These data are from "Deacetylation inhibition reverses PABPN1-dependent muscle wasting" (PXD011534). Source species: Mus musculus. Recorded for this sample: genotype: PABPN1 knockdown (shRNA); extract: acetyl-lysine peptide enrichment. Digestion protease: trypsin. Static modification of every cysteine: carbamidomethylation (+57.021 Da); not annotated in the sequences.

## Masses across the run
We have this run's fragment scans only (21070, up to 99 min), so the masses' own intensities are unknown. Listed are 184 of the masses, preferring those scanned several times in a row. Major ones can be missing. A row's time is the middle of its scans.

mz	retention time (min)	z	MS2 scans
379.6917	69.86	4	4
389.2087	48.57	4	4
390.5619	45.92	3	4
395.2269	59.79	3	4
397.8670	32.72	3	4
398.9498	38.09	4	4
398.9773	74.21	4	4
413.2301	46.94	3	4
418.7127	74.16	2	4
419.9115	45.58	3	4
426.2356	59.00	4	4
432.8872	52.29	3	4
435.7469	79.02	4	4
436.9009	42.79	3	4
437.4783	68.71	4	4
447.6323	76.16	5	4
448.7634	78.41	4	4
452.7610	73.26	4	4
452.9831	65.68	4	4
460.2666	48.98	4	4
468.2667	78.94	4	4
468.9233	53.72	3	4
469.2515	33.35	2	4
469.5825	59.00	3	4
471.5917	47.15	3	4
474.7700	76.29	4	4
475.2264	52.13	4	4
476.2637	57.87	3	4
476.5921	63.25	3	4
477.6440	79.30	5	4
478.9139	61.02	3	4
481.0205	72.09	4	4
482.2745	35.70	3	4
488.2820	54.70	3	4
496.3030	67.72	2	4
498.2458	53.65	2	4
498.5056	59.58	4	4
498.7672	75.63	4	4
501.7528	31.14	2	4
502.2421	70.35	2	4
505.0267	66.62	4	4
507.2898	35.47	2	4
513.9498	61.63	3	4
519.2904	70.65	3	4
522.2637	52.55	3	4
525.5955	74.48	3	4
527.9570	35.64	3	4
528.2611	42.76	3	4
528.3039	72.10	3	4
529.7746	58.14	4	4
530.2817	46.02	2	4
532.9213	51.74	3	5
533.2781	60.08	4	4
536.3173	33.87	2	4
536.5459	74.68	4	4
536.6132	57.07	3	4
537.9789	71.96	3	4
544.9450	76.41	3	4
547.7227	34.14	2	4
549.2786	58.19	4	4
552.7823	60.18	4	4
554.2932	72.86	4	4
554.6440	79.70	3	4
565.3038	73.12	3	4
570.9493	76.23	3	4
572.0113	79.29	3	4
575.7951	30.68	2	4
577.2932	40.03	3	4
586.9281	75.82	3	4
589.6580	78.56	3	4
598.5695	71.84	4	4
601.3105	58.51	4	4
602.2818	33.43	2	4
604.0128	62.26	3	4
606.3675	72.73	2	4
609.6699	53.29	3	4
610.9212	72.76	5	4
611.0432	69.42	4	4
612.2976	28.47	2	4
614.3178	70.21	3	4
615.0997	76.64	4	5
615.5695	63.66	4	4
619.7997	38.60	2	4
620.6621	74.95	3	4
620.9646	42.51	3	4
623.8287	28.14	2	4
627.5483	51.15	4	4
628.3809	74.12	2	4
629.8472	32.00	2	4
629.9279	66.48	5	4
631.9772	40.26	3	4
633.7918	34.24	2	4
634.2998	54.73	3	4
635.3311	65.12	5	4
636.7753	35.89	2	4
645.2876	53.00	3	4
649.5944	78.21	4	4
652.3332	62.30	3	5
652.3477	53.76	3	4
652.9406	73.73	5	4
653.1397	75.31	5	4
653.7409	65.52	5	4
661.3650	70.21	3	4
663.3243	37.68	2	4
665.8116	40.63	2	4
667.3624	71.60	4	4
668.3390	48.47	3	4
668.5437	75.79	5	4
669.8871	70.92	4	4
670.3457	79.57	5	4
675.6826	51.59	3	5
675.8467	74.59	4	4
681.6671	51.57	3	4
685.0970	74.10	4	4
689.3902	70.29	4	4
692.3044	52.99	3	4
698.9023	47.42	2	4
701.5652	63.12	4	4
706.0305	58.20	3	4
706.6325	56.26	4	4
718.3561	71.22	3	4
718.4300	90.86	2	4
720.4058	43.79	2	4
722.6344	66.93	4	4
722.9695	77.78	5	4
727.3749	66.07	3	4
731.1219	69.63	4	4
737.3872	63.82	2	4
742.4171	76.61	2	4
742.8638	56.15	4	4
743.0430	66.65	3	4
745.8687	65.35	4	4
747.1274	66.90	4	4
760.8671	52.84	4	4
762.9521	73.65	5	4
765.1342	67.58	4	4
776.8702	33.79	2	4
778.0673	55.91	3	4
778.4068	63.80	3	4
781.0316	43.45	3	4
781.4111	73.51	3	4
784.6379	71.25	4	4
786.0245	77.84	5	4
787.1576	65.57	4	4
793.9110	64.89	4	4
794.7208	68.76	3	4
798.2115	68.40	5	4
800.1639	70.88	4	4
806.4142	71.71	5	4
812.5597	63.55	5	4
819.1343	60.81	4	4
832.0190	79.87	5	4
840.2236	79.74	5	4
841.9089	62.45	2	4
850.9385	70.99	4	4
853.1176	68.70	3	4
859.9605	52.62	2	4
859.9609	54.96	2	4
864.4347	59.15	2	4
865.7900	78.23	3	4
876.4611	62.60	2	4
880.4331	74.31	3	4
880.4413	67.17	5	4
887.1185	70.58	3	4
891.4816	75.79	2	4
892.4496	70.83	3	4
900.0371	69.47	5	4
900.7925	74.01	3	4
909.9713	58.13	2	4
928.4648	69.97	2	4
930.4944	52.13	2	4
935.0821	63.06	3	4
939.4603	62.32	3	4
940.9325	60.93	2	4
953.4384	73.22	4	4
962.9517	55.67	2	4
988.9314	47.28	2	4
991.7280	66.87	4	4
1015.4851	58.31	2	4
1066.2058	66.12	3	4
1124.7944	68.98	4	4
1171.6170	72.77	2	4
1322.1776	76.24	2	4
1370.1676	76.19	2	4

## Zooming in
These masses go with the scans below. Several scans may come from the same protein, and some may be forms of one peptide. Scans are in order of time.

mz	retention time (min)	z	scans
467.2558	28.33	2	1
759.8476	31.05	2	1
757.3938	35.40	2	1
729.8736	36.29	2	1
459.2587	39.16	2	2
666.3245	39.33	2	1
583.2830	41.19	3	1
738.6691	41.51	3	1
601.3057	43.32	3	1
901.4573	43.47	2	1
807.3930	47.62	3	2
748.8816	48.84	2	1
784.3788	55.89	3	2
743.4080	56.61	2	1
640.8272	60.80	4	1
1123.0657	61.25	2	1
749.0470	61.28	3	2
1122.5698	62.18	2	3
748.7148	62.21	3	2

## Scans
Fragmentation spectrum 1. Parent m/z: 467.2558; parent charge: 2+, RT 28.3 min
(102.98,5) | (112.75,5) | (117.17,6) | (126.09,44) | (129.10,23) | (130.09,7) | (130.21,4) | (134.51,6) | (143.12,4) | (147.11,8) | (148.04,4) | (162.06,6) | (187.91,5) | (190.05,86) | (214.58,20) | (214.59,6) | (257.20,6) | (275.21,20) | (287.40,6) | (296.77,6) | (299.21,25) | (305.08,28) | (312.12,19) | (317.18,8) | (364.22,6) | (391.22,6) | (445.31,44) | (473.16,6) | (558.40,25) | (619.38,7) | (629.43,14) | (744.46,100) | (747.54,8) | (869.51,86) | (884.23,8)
Peptide candidates: {"(ac)-M(ox)DAIK(ac)KK": "secure"}
Matched peaks:
y6	744.46
b1	190.05
Imm-K(ac)-NH3	126.09
y3	445.31
b2	305.08
y4	558.40
int. K(ac)K	299.21
y1-H2O	129.10
y2	275.21
b3-CH4SO	312.12
y5	629.43
y1	147.11
y1-NH3	130.09
y6-NH3++	364.22
a1	162.06
y2-H2O	257.20
Imm-K(ac)	143.12

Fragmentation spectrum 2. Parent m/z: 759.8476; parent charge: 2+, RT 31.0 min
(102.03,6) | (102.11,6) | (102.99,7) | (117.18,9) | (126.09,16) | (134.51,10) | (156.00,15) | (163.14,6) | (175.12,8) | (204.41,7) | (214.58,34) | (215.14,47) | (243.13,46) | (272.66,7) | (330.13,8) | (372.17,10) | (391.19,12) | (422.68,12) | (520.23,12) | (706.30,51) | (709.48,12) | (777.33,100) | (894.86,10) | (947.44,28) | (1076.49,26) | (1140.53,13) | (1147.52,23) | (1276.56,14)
Peptide candidates: {"LEEAEK(ac)AADESER": "secure"}
Matched peaks:
y7	777.33
y6	706.30
a2	215.14
b2	243.13
y8	947.44
y9	1076.49
y10	1147.52
Imm-K(ac)-NH3	126.09
y11	1276.56
y4	520.23
y3	391.19
b3	372.17
int. EEA	330.13
y1	175.12

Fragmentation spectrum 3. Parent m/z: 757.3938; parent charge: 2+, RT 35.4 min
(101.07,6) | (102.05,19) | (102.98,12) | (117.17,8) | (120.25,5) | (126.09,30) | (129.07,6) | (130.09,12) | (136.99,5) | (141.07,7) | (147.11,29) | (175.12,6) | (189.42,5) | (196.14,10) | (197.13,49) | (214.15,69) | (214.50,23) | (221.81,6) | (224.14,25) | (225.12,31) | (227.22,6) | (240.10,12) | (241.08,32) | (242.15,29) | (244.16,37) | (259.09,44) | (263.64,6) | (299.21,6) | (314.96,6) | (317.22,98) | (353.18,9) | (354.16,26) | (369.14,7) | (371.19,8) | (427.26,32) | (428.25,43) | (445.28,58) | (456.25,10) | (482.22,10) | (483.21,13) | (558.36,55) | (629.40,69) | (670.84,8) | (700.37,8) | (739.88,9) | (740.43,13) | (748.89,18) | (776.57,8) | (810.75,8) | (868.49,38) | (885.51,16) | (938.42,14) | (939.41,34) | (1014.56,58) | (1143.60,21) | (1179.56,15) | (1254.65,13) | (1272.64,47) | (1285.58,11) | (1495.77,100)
Peptide candidates: {"QLEEEQQALQK(ac)K": "secure"}
Matched peaks:
y2	317.22
y5	629.40
a2	214.15
y8	1014.56
y3	445.28
y4	558.36
y10	1272.64
int. EE	259.09
y3-NH3	428.25
y7-NH3	868.49
b8-NH3	939.41
int. EE-H2O	241.08
y3-H2O	427.26
b2-NH3	225.12
Imm-K(ac)-NH3	126.09
b2	242.15
y1	147.11
b3-NH3	354.16
b2-H2O	224.14
y9	1143.60
Imm-E	102.05
y7	885.51
b10-H2O	1179.56
b8-H2O	938.42
b4-NH3	483.21
y6-NH3	740.43
y1-NH3	130.09
b4-H2O	482.22
b3-H2O	353.18
b3	371.19
a1	101.07
y2-H2O	299.21

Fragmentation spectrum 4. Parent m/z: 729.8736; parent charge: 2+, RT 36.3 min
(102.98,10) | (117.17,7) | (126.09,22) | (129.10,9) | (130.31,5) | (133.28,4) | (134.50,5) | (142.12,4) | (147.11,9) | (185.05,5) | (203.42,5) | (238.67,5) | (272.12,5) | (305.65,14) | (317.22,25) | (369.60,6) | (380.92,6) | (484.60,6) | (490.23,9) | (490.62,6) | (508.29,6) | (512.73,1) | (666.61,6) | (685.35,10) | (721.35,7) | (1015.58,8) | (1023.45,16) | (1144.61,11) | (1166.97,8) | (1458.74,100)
Peptide candidates: {"DAQEKLEQAEK(ac)K": "probable"}
Matched peaks:
precursor	1458.74
y2	317.22
Imm-K(ac)-NH3	126.09
y9	1144.61
b6	685.35
y1-H2O	129.10
y1	147.11
y8	1015.58
precursor-NH3++	721.35
y8++	508.29

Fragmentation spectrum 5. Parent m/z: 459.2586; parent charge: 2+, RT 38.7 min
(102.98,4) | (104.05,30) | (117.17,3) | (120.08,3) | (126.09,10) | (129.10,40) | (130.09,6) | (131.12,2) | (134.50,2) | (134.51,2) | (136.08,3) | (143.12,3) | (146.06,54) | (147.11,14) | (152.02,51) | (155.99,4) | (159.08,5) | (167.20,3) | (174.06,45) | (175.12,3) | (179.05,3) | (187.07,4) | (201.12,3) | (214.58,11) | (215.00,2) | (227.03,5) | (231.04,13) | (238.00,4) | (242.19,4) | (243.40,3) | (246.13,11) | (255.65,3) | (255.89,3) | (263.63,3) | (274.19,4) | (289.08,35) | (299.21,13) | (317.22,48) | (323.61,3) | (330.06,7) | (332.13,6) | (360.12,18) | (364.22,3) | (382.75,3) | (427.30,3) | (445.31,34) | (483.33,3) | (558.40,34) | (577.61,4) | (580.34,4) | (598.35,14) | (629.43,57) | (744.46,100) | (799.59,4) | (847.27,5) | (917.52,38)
Relative to scan 1, this peptide measures about 15.99 Da lighter. The peaks in common include that scan's y1, y3, y4, y5 and y6. Moved by the same mass: scan 1's b1 to 174.06, b2 to 289.08.
Peptide candidates: {"(ac)-MDAIKK(ac)K": "secure"}
Matched peaks:
y6	744.46
y5	629.43
a1	146.06
y2	317.22
b1	174.06
y1-H2O	129.10
b2	289.08
y3	445.31
y4	558.40
Imm-M	104.05
b3	360.12
y1	147.11
y2-H2O	299.21
Imm-K(ac)-NH3	126.09
a3	332.13
y1-NH3	130.09
int. DA-CO	159.08
int. DA	187.07
int. IK	242.19
int. AIKK(ac)	483.33
y3-H2O	427.30
y6-NH3++	364.22
Imm-K(ac)	143.12

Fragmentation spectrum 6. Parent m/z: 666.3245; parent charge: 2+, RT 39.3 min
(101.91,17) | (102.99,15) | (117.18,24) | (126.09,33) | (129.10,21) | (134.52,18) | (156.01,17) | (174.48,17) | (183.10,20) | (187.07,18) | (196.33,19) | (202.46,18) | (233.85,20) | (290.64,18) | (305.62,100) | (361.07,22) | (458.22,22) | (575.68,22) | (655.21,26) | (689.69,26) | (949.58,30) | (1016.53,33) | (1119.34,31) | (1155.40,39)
Peptide candidates: {"DAQEK(ac)LEQAEK with an M+1 precursor": "uncertain"}
Matched peaks:
y8	1016.53
Imm-K(ac)-NH3	126.09
y4-NH3	458.22
y1-H2O	129.10
b2	187.07

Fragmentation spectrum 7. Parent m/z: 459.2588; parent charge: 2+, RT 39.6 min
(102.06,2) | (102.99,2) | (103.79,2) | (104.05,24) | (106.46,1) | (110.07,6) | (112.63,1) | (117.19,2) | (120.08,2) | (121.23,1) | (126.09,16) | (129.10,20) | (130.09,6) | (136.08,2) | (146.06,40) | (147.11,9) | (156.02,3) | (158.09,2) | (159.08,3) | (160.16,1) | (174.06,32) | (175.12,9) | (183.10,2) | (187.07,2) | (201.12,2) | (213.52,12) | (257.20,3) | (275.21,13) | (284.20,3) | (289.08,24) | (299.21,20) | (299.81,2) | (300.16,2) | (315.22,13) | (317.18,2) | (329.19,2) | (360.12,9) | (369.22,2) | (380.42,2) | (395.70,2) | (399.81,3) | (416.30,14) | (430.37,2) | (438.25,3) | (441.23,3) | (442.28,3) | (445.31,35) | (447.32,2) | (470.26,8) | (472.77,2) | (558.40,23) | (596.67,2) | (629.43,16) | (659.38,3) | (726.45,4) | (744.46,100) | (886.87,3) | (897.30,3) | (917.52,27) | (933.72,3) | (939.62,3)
Same precursor as scan 5. A modification may sit on another residue here, which would move the fragments between the two sites. Shared peaks include that scan's b1, b2, b3, y1, y3, y4, y5 and y6.
Peptide candidates: {"(ac)-MDAIK(ac)KK": "secure"}
Matched peaks:
y6	744.46
a1	146.06
y3	445.31
b1	174.06
precursor	917.52
Imm-M	104.05
b2	289.08
y4	558.40
int. K(ac)K	299.21
y1-H2O	129.10
y5	629.43
Imm-K(ac)-NH3	126.09
y2	275.21
y5++	315.22
y1	147.11
b3	360.12
int. DAIK(ac)	470.26
y1-NH3	130.09
y6-H2O	726.45
int. IK(ac)	284.20
int. DA-CO	159.08
y2-H2O	257.20
int. DA	187.07
int. DAI	300.16

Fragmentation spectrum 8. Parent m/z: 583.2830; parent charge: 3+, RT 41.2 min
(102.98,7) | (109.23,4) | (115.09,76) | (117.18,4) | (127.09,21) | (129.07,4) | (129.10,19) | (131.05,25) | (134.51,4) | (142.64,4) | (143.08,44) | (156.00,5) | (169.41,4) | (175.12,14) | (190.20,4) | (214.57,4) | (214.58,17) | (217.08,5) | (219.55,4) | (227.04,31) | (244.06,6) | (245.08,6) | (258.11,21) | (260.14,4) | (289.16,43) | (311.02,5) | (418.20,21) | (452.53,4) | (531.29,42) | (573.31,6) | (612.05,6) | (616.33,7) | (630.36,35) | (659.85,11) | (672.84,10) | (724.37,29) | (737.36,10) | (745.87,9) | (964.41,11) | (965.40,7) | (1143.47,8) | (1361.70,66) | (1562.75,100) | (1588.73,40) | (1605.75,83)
Peptide candidates: {"AADESERGMK(carb)VIENR": "favoured"}
Matched peaks:
y13	1605.75
a2	115.09
y11	1361.70
b2	143.08
y2	289.16
y4	531.29
y13-NH3	1588.73
y5	630.36
b3	258.11
y3	418.20
y1	175.12
y12-NH3++	737.36
y11-NH3++	672.84
y12++	745.87
y9++	573.31
int. DE	245.08
int. ES	217.08

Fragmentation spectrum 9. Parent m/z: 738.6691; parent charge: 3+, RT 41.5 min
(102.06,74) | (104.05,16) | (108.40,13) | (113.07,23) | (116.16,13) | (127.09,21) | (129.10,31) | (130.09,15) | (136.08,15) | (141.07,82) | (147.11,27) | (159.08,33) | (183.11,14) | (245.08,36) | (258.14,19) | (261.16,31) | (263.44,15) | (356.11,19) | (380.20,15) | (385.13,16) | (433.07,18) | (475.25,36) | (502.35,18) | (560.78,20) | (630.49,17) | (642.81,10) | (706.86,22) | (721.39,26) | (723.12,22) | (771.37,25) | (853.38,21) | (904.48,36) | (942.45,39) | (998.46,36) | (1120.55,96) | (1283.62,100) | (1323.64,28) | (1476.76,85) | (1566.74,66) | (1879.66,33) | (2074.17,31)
Peptide candidates: {"GTEDEVEK(ac)YSESVKDAQEK with an M+1 precursor": "probable"}
Matched peaks:
y11	1283.62
y10	1120.55
b2-H2O	141.07
Imm-E	102.06
y4	475.25
y8	904.48
b2	159.08
y1-H2O	129.10
y1	147.11
y10++	560.78
y2-H2O	258.14
b4-H2O	385.13
y1-NH3	130.09
Imm-Y	136.08

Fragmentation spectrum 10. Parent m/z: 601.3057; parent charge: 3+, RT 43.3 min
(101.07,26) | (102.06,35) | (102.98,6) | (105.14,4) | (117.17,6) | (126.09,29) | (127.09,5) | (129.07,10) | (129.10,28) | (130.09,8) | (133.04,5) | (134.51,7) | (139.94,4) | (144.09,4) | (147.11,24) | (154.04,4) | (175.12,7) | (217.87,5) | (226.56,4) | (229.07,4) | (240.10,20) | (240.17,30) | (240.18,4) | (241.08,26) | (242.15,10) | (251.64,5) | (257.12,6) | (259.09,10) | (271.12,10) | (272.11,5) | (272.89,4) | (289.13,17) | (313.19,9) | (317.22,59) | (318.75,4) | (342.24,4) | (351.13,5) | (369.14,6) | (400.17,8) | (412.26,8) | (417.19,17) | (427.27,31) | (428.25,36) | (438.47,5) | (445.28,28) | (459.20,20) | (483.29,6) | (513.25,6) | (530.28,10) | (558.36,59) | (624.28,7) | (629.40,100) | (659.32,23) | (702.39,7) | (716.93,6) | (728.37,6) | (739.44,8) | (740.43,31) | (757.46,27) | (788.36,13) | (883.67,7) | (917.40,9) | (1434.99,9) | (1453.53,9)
Compared with scan 3, the neutral mass is about 288.12 Da heavier. Shared peaks include scan 3's y1, y2, y3, y4 and y5. Moved by the same mass: that scan's b2 to 530.28 (b4 here), b3 to 659.32 (b5 here).
Peptide candidates: {"CKQLEEEQQALQK(ac)K": "secure"}
Matched peaks:
y5	629.40
y2	317.22
y4	558.36
y3-NH3	428.25
Imm-E	102.06
y6-NH3	740.43
y3-H2O	427.27
Imm-K(ac)-NH3	126.09
y1-H2O	129.10
y3	445.28
y6	757.46
int. EE-H2O	241.08
Imm-Q	101.07
y1	147.11
b5	659.32
b7++	459.20
b3	417.19
b2	289.13
b6	788.36
b2-H2O	271.12
int. QL	242.15
b4	530.28
int. EE	259.09
b7	917.40
int. QAL	313.19
int. LQK(ac)	412.26
y1-NH3	130.09
b3-NH3	400.17
b4-NH3	513.25
int. QQ	257.12
int. ALQK(ac)	483.29
a1	133.04
b2-NH3	272.11

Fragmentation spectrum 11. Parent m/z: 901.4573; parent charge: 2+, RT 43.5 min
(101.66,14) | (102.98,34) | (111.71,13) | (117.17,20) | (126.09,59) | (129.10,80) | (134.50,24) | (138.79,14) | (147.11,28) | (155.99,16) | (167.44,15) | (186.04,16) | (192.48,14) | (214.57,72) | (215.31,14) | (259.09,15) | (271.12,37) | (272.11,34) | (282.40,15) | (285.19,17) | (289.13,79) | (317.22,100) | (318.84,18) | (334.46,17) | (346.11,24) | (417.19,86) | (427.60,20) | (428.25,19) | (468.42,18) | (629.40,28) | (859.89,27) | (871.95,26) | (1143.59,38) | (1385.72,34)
Same neutral mass as scan 10, at another charge and at about the same time. Recurring here: scan 10's b2, b3, y1, y2 and y5.
Peptide candidates: {"CKQLEEEQQALQK(ac)K": "probable"}
Matched peaks:
y2	317.22
b3	417.19
y1-H2O	129.10
b2	289.13
Imm-K(ac)-NH3	126.09
y9	1143.59
b2-H2O	271.12
b2-NH3	272.11
y11	1385.72
y1	147.11
y5	629.40
y3-NH3	428.25
int. EE	259.09

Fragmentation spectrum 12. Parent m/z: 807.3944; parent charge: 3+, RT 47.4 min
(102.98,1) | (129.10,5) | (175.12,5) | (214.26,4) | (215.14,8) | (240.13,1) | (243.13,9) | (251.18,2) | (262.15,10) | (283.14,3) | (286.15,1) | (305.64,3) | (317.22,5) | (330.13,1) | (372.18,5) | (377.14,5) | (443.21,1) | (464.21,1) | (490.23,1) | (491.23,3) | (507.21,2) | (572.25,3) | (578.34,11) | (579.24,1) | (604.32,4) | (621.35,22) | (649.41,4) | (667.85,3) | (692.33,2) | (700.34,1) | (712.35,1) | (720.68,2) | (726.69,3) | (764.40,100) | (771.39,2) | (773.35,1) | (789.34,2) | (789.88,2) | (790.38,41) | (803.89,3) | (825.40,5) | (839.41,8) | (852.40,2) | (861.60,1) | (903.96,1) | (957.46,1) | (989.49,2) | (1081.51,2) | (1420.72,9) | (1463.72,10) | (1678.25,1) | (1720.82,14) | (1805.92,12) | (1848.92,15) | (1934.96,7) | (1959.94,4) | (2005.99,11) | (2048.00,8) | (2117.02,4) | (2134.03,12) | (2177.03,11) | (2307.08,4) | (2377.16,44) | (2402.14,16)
Relative to scan 2, the neutral mass is about 901.48 Da heavier. The peaks in common include that scan's b2, b3 and y1. Moved by the same mass: scan 2's y8 to 1848.92 (y16 here).
Peptide candidates: {"LEEAEKAADESERGM(ox)KVIENR": "secure"}
Matched peaks:
y16	1848.92
y15	1720.82
y12	1463.72
b2	243.13
a2	215.14
b3	372.18
y14++	825.40
y1	175.12
y17-H2O	1959.94
y20	2307.08
y19+++	726.69
y11++	667.85
b5	572.25
y17++	989.49
b7	771.39
y15-NH3++	852.40
y13++	789.88
b9	957.46
b6	700.34
b4	443.21

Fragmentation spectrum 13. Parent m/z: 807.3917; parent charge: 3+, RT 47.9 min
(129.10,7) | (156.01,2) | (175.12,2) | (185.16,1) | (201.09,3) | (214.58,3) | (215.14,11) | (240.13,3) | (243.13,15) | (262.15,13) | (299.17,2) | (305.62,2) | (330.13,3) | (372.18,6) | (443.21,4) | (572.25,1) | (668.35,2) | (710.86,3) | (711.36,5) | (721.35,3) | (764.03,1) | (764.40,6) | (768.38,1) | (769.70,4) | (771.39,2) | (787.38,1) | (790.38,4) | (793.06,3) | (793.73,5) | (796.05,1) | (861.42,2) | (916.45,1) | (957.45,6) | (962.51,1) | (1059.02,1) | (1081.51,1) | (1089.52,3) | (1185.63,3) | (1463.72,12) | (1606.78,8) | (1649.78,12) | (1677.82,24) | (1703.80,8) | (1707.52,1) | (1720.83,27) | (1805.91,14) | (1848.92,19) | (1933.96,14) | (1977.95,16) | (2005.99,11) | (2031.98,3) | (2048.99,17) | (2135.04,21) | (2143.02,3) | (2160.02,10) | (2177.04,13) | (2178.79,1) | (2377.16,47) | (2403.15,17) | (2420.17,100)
Same precursor as scan 12 and at about the same time. Shared peaks include scan 12's b4, b5, b7, b9, y1, y12, y15 and y16.
Peptide candidates: {"LEEAEKAADESERGM(ox)KVIENR": "probable"}
Matched peaks:
precursor	2420.17
y15	1720.83
y16	1848.92
y18	2048.99
y17	1977.95
b2	243.13
y12	1463.72
y14	1649.78
a2	215.14
y19-H2O	2160.02
y15-NH3	1703.80
b3	372.18
b9	957.45
y20+++	769.70
b4	443.21
int. EEA	330.13
y18-NH3	2031.98
y19++	1089.52
y1	175.12
b7	771.39
y16-NH3++	916.45
b5	572.25
y8	962.51

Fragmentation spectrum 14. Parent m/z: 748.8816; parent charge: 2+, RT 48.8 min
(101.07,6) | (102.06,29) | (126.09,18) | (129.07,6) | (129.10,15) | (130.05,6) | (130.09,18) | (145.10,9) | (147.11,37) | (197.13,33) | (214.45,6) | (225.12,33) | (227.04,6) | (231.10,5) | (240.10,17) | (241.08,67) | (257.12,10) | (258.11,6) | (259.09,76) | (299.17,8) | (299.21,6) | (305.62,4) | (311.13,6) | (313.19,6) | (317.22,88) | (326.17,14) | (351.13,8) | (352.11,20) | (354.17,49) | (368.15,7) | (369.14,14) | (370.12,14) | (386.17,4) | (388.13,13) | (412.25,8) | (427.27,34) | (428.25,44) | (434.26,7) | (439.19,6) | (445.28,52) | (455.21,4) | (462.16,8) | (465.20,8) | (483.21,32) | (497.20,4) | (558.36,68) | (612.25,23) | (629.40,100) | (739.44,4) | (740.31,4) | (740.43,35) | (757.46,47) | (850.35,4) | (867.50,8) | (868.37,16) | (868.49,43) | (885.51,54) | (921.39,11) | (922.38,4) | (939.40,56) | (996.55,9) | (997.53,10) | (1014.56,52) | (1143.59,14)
Relative to scan 3, the neutral mass is about 17.02 Da lighter. Shared peaks include that scan's y1, y2, y3, y4, y5, y7, y8 and y9. Moved by the same mass: that scan's b2 to 225.12, b3 to 354.17.
Peptide candidates: {"(pyro)-QLEEEQQALQK(ac)K": "secure"}
Matched peaks:
y5	629.40
y2	317.22
int. EE	259.09
y4	558.36
int. EE-H2O	241.08
b8	939.40
y7	885.51
y3	445.28
y8	1014.56
b3	354.17
y6	757.46
y3-NH3	428.25
y7-NH3	868.49
y1	147.11
y6-NH3	740.43
y3-H2O	427.27
b2	225.12
a2	197.13
b4	483.21
Imm-E	102.06
b5	612.25
Imm-K(ac)-NH3	126.09
y1-NH3	130.09
int. EQ-H2O	240.10
b7	868.37
y1-H2O	129.10
y9	1143.59
int. EEE-H2O	370.12
a3	326.17
int. EEE	388.13
b8-H2O	921.39
y8-NH3	997.53
int. QQ	257.12
y8-H2O	996.55
int. LQK(ac)	412.25
b4-H2O	465.20
int. QK(ac)	299.17
int. EQQ-H2O	368.15
Imm-Q	101.07
y2-H2O	299.21
int. EQ	258.11
int. QAL	313.19
int. EE-CO	231.10
b6	740.31
b8-NH3	922.38
b7-H2O	850.35
int. EQQ	386.17
a4	455.21

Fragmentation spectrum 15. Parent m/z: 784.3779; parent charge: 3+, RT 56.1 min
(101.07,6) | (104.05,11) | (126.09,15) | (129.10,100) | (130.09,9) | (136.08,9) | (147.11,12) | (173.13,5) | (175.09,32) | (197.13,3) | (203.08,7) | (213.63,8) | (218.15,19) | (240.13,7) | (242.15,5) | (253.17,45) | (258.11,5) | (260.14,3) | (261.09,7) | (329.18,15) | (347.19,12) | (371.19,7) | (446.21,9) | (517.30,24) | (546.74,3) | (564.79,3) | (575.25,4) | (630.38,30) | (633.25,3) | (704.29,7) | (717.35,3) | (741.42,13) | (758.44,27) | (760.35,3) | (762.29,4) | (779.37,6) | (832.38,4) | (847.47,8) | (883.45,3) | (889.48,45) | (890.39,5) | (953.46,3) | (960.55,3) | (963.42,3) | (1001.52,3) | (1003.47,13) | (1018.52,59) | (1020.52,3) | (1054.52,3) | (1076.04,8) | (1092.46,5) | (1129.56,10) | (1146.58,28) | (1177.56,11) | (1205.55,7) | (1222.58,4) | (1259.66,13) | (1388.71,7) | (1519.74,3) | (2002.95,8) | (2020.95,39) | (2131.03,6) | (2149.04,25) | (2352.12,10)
Peptide candidates: {"AMKDEEKMELQEMQLK(ac)EAK": "secure"}
Matched peaks:
y1-H2O	129.10
y8	1018.52
y7	889.48
y16	2020.95
a2	175.09
y5	630.38
y9	1146.58
y6	758.44
y17	2149.04
y4	517.30
y2	218.15
y3-H2O	329.18
Imm-K(ac)-NH3	126.09
y10	1259.66
y1	147.11
y3	347.19
Imm-M	104.05
a10	1177.56
y9-NH3	1129.56
b4	446.21
y1-NH3	130.09
y16-H2O	2002.95
b2	203.08
int. ELQ	371.19
b6	704.29
y11	1388.71
int. ME	261.09
b10	1205.55
y17-H2O	2131.03
Imm-Q	101.07
b9	1092.46
int. LQ	242.15
int. QE	258.11
b5	575.25
b7	832.38
b8	963.42
y12	1519.74
y9-H2O++	564.79
b9++	546.74
y15++	953.46
int. MK	260.14

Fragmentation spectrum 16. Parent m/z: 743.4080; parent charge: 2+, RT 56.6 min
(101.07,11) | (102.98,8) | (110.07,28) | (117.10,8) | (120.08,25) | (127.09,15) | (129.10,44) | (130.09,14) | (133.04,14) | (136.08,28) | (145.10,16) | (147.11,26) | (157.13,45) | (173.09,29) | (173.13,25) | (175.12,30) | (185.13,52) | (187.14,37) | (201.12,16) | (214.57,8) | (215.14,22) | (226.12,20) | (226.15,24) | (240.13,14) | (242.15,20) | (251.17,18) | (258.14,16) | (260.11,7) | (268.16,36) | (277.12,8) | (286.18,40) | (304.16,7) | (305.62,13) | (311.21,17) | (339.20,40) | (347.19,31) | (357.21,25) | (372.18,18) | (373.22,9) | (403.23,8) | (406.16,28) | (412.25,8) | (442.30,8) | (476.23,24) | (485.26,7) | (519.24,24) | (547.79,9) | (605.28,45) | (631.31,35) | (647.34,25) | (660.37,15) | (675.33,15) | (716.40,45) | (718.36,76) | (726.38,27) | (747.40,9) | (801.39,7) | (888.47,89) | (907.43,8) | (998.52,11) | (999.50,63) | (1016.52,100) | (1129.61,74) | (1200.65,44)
Peptide candidates: {"LATALQK(ac)LEEAEK": "secure"}
Matched peaks:
y8	1016.52
y7	888.47
y6	718.36
y9	1129.61
y8-NH3	999.50
b2	185.13
y5	605.28
a2	157.13
y10	1200.65
y1-H2O	129.10
b4-H2O	339.20
b3	286.18
b3-H2O	268.16
y3	347.19
int. AT	173.09
y1	147.11
b4	357.21
y4	476.23
int. LQ	242.15
int. LEE	372.18
y2-H2O	258.14
int. AT-CO	145.10
y1-NH3	130.09
Imm-Q	101.07
y8-H2O	998.52
int. LQK(ac)	412.25

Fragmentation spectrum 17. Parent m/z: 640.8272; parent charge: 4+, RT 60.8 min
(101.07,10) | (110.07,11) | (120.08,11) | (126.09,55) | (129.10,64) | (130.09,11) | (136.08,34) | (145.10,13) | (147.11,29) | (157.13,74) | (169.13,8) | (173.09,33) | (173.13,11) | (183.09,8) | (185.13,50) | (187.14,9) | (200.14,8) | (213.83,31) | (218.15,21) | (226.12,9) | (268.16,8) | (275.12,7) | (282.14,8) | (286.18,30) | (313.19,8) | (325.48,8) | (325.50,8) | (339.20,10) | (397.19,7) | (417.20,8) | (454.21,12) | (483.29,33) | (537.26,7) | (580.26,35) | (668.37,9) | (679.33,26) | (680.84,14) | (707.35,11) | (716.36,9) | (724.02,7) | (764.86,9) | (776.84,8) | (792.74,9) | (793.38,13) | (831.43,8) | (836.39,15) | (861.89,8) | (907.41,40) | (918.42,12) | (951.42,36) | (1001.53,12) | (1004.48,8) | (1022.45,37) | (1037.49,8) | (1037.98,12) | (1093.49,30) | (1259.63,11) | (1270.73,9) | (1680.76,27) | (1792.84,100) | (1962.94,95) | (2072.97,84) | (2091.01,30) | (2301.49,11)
Relative to scan 16, this peptide measures about 1074.48 Da heavier. Recurring here: that scan's b2, b3 and y1. Moved by the same mass: that scan's y6 to 1792.84 (y16 here), y7 to 1962.94 (y17 here), y8 to 2091.01 (y18 here).
Peptide candidates: {"LATALQK(ac)LEEAEKAADESERGMK": "uncertain", "LATALQKLEEAEK(ac)AADESERGMK": "uncertain"}
Matched peaks (top candidate):
y16	1792.84
y17	1962.94
y18-H2O	2072.97
a2	157.13
y1-H2O	129.10
Imm-K(ac)-NH3	126.09
b2	185.13
y9	1022.45
y8	951.42
int. AT	173.09
int. ALQK(ac)	483.29
y10	1093.49
y18	2091.01
b3	286.18
y1	147.11
y7	836.39
int. AT-CO	145.10
y1-NH3	130.09
y6	707.35
Imm-Q	101.07
b4-H2O	339.20
y18-NH3++	1037.49
b3-H2O	268.16
int. KA	200.14
int. ALQ	313.19

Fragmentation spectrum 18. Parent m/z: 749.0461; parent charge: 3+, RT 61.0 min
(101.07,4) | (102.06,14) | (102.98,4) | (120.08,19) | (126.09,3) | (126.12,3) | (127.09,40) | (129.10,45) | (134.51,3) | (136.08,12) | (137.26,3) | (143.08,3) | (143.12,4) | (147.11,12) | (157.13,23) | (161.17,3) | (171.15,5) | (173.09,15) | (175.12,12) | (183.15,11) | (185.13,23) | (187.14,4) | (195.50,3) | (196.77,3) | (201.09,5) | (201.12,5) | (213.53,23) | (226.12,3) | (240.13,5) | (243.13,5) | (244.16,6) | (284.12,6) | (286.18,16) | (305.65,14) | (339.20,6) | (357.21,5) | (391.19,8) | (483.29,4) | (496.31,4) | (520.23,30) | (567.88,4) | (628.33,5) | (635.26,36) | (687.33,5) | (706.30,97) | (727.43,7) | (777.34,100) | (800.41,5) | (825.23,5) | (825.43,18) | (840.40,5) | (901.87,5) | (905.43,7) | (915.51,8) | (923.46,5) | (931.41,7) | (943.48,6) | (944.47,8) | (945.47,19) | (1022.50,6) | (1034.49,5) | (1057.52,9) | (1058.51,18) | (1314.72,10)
Peptide candidates: {"LATALQK(ac)LEEAEKAADESER with an M+1 precursor": "probable", "LATALQKLEEAEK(ac)AADESER with an M+1 precursor": "outside chance"}
Matched peaks (top candidate):
y7	777.34
y6	706.30
y5	635.26
y4	520.23
a2	157.13
b2	185.13
b3	286.18
int. AT	173.09
Imm-E	102.06
y1	175.12
y19-NH3++	1057.52
y3	391.19
y16++	944.47
y8	905.43
b4-H2O	339.20
int. LE	243.13
b4	357.21
int. EA	201.09
int. ALQK(ac)	483.29
Imm-Q	101.07
Imm-K(ac)	143.12
int. AA	143.08
Imm-K(ac)-NH3	126.09

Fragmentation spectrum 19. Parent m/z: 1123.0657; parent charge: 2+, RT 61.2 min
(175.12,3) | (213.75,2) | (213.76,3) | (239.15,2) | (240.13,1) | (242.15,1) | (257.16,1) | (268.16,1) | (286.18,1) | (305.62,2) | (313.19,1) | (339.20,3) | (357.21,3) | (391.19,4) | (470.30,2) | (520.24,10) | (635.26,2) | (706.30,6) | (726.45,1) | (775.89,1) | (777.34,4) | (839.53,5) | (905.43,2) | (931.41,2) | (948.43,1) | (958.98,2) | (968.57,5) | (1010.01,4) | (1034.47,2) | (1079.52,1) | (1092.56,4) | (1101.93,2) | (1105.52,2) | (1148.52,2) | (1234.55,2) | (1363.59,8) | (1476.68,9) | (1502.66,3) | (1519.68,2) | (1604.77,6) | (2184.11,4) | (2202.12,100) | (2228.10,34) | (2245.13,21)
Peptide candidates: {"LATALQK(ac)LEEAEKAADESER with an M+1 precursor": "probable"}
Matched peaks:
y4	520.24
y13	1476.68
y12	1363.59
y6	706.30
y7	777.34
y3	391.19
b4	357.21
y1	175.12
b4-H2O	339.20
y11	1234.55
y9	1034.47
y8	905.43
y5	635.26
b5	470.30
b3	286.18
b3-H2O	268.16
int. ALQ	313.19

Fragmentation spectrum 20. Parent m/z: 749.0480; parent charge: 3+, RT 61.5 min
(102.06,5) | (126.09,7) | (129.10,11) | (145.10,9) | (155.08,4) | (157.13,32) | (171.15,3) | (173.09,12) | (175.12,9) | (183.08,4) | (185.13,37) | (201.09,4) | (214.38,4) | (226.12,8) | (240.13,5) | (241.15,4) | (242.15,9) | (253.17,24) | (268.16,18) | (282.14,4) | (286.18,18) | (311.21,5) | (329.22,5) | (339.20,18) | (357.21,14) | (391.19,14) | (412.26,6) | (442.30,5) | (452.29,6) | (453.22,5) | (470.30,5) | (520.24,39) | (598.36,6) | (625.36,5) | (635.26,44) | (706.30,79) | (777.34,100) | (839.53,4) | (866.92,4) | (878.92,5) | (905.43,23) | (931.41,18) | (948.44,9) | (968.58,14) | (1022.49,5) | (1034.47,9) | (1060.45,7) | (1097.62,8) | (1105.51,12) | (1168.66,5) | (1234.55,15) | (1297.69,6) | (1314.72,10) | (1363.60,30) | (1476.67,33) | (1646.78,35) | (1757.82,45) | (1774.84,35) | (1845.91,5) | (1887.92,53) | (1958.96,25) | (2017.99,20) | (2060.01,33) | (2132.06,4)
Peptide candidates: {"LATALQK(ac)LEEAEKAADESER with an M+1 precursor": "secure"}
Matched peaks:
y7	777.34
y6	706.30
y16	1887.92
y15-NH3	1757.82
y5	635.26
y4	520.24
b2	185.13
y14	1646.78
y15	1774.84
y13	1476.67
y18	2060.01
a2	157.13
y12	1363.60
y17	1958.96
y8	905.43
b3-H2O	268.16
b3	286.18
b4-H2O	339.20
y11	1234.55
y3	391.19
b4	357.21
int. AT	173.09
y10	1105.51
int. LQ	242.15
y9	1034.47
int. AT-CO	145.10
y1	175.12
Imm-K(ac)-NH3	126.09
b5-H2O	452.29
int. LQK(ac)	412.26
b6	598.36
Imm-E	102.06
y8++	453.22
a4	329.22
a5	442.30
b5	470.30
y15-H2O++	878.92
int. AT-H2O	155.08
int. EA-H2O	183.08
int. EA	201.09

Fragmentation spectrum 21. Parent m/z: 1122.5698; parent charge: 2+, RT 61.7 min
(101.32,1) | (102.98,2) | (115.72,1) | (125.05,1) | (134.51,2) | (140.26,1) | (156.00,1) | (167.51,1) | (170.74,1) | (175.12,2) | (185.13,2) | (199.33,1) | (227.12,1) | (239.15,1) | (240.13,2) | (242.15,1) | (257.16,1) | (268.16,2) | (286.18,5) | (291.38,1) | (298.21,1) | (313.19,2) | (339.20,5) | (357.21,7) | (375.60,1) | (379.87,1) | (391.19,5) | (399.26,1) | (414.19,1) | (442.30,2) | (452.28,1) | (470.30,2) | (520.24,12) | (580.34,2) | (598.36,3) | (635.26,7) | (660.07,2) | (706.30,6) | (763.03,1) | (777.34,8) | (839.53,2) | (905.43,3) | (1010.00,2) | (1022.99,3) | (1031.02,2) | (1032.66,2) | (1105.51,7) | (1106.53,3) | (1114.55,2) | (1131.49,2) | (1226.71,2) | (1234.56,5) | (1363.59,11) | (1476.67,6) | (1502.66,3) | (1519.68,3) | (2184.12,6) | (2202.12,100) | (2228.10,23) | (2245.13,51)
Relative to scan 2, this peptide measures about 725.44 Da heavier. Shared peaks include scan 2's y1, y3, y4, y6 and y7.
Peptide candidates: {"LATALQK(ac)LEEAEKAADESER": "secure"}
Matched peaks:
y4	520.24
y12	1363.59
y7	777.34
b4	357.21
y10	1105.51
y5	635.26
y13	1476.67
y6	706.30
b4-H2O	339.20
y3	391.19
b3	286.18
y11	1234.56
y8	905.43
b6	598.36
a5	442.30
y1	175.12
b5	470.30
int. ALQ	313.19
b2	185.13
b3-H2O	268.16
b6-H2O	580.34
b5-H2O	452.28

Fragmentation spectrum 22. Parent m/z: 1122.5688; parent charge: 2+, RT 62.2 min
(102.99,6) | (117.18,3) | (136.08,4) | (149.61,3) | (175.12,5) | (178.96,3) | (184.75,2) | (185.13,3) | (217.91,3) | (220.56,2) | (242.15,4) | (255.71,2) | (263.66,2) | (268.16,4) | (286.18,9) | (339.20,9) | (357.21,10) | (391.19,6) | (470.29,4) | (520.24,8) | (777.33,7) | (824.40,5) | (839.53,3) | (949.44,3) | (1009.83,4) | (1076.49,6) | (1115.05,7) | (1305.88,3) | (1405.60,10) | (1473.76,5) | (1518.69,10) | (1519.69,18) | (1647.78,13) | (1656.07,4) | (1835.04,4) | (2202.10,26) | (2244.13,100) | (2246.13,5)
The same precursor as scan 21. A modification may sit on another residue here, which would move the fragments between the two sites. Recurring here: that scan's b2, b3, b4, b5, y1, y3, y4 and y7.
Peptide candidates: {"LATALQKLEEAEK(ac)AADESER": "secure"}
Matched peaks:
precursor	2244.13
y13 iso1	1519.69
y13	1518.69
y12	1405.60
b4	357.21
b3	286.18
b4-H2O	339.20
y4	520.24
y7	777.33
y9	1076.49
y3	391.19
y1	175.12
b3-H2O	268.16
b5	470.29
b8	839.53
b2	185.13

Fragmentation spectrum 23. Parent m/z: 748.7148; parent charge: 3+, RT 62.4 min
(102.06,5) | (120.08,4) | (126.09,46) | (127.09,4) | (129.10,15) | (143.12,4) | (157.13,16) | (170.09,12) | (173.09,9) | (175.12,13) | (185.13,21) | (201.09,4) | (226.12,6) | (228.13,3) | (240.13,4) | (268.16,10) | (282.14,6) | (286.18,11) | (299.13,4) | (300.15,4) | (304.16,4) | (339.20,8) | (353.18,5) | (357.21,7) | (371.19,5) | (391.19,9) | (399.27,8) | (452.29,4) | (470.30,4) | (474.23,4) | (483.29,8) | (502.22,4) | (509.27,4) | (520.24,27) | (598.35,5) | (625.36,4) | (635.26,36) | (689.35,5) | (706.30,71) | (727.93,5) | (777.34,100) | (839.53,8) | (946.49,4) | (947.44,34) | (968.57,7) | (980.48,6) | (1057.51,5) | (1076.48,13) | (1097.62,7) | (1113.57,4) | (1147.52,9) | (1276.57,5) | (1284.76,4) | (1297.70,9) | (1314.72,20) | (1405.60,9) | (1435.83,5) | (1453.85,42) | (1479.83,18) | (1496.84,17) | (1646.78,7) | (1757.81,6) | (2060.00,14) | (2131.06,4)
The same neutral mass as scan 22, in a different charge state and at about the same time. Recurring here: that scan's b5, b8, y1, y3, y4, y7, y9 and y12.
Peptide candidates: {"LATALQKLEEAEK(ac)AADESER": "secure"}
Matched peaks:
y7	777.34
y6	706.30
Imm-K(ac)-NH3	126.09
y5	635.26
y8	947.44
y4	520.24
b2	185.13
a2	157.13
y18	2060.00
y9	1076.48
y1	175.12
b3	286.18
b3-H2O	268.16
y3	391.19
y12	1405.60
y10	1147.52
int. AT	173.09
b12	1297.70
b4-H2O	339.20
b8	839.53
b4	357.21
b9	968.57
b10	1097.62
y14	1646.78
int. EK(ac)-H2O	282.14
y15-NH3	1757.81
int. AEK(ac)	371.19
y19-NH3++	1057.51
Imm-E	102.06
y11	1276.57
int. AEK(ac)-H2O	353.18
b6	598.35
Imm-K(ac)	143.12
y4-H2O	502.22
b5	470.30
y19	2131.06
b5-H2O	452.29
y8++	474.23
int. EA	201.09
y2	304.16
int. EK(ac)	300.15

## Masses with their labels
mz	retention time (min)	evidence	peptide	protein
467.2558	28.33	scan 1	(ac)-M(ox)DAIK(ac)KK	Tpm2 (or a close relative)
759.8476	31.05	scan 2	LEEAEK(ac)AADESER	Tpm2 (or a close relative)
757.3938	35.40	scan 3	QLEEEQQALQK(ac)K	Tpm2
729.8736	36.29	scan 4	DAQEKLEQAEK(ac)K	Tpm2
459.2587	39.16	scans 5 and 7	(ac)-MDAIKK(ac)K	Tpm2 (or a close relative)
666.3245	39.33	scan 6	DAQEK(ac)LEQAEK with an M+1 precursor (uncertain)	Tpm2, if the peptide is right
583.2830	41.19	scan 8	AADESERGMK(carb)VIENR (uncertain)	Tpm2 (or a close relative), if the peptide is right
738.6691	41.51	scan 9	GTEDEVEK(ac)YSESVKDAQEK with an M+1 precursor	Tpm2
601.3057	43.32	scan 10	CKQLEEEQQALQK(ac)K	Tpm2
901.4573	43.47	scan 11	CKQLEEEQQALQK(ac)K	Tpm2
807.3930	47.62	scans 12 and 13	LEEAEKAADESERGM(ox)KVIENR	Tpm2 (or a close relative)
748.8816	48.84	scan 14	(pyro)-QLEEEQQALQK(ac)K	Tpm2
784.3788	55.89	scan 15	AMKDEEKMELQEMQLK(ac)EAK	Tpm2
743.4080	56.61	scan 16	LATALQK(ac)LEEAEK	Tpm2 (or a close relative)
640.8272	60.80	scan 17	LATALQK(ac)LEEAEKAADESERGMK (site uncertain)	Tpm2 (or a close relative)
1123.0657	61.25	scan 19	LATALQK(ac)LEEAEKAADESER with an M+1 precursor	Tpm2 (or a close relative)
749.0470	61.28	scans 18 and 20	LATALQK(ac)LEEAEKAADESER with an M+1 precursor	Tpm2 (or a close relative)
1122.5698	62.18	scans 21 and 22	LATALQK(ac)LEEAEKAADESER	Tpm2 (or a close relative)
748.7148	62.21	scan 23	LATALQKLEEAEK(ac)AADESER	Tpm2 (or a close relative)

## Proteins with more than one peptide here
- Scans 1, 2, 3, 4, 5, 7, 9, 10, 11, 12, 13, 14, 15, 16, 17, 18, 19, 20, 21, 22 and 23: 11 peptides of Tropomyosin beta chain (Tpm2, P58774). These scans cover residues 1-7, 36-49, 52-77 and 106-152 of its 284 residues. 6 of the peptides could also come from a close relative. Scans 6 and 8 may belong here too.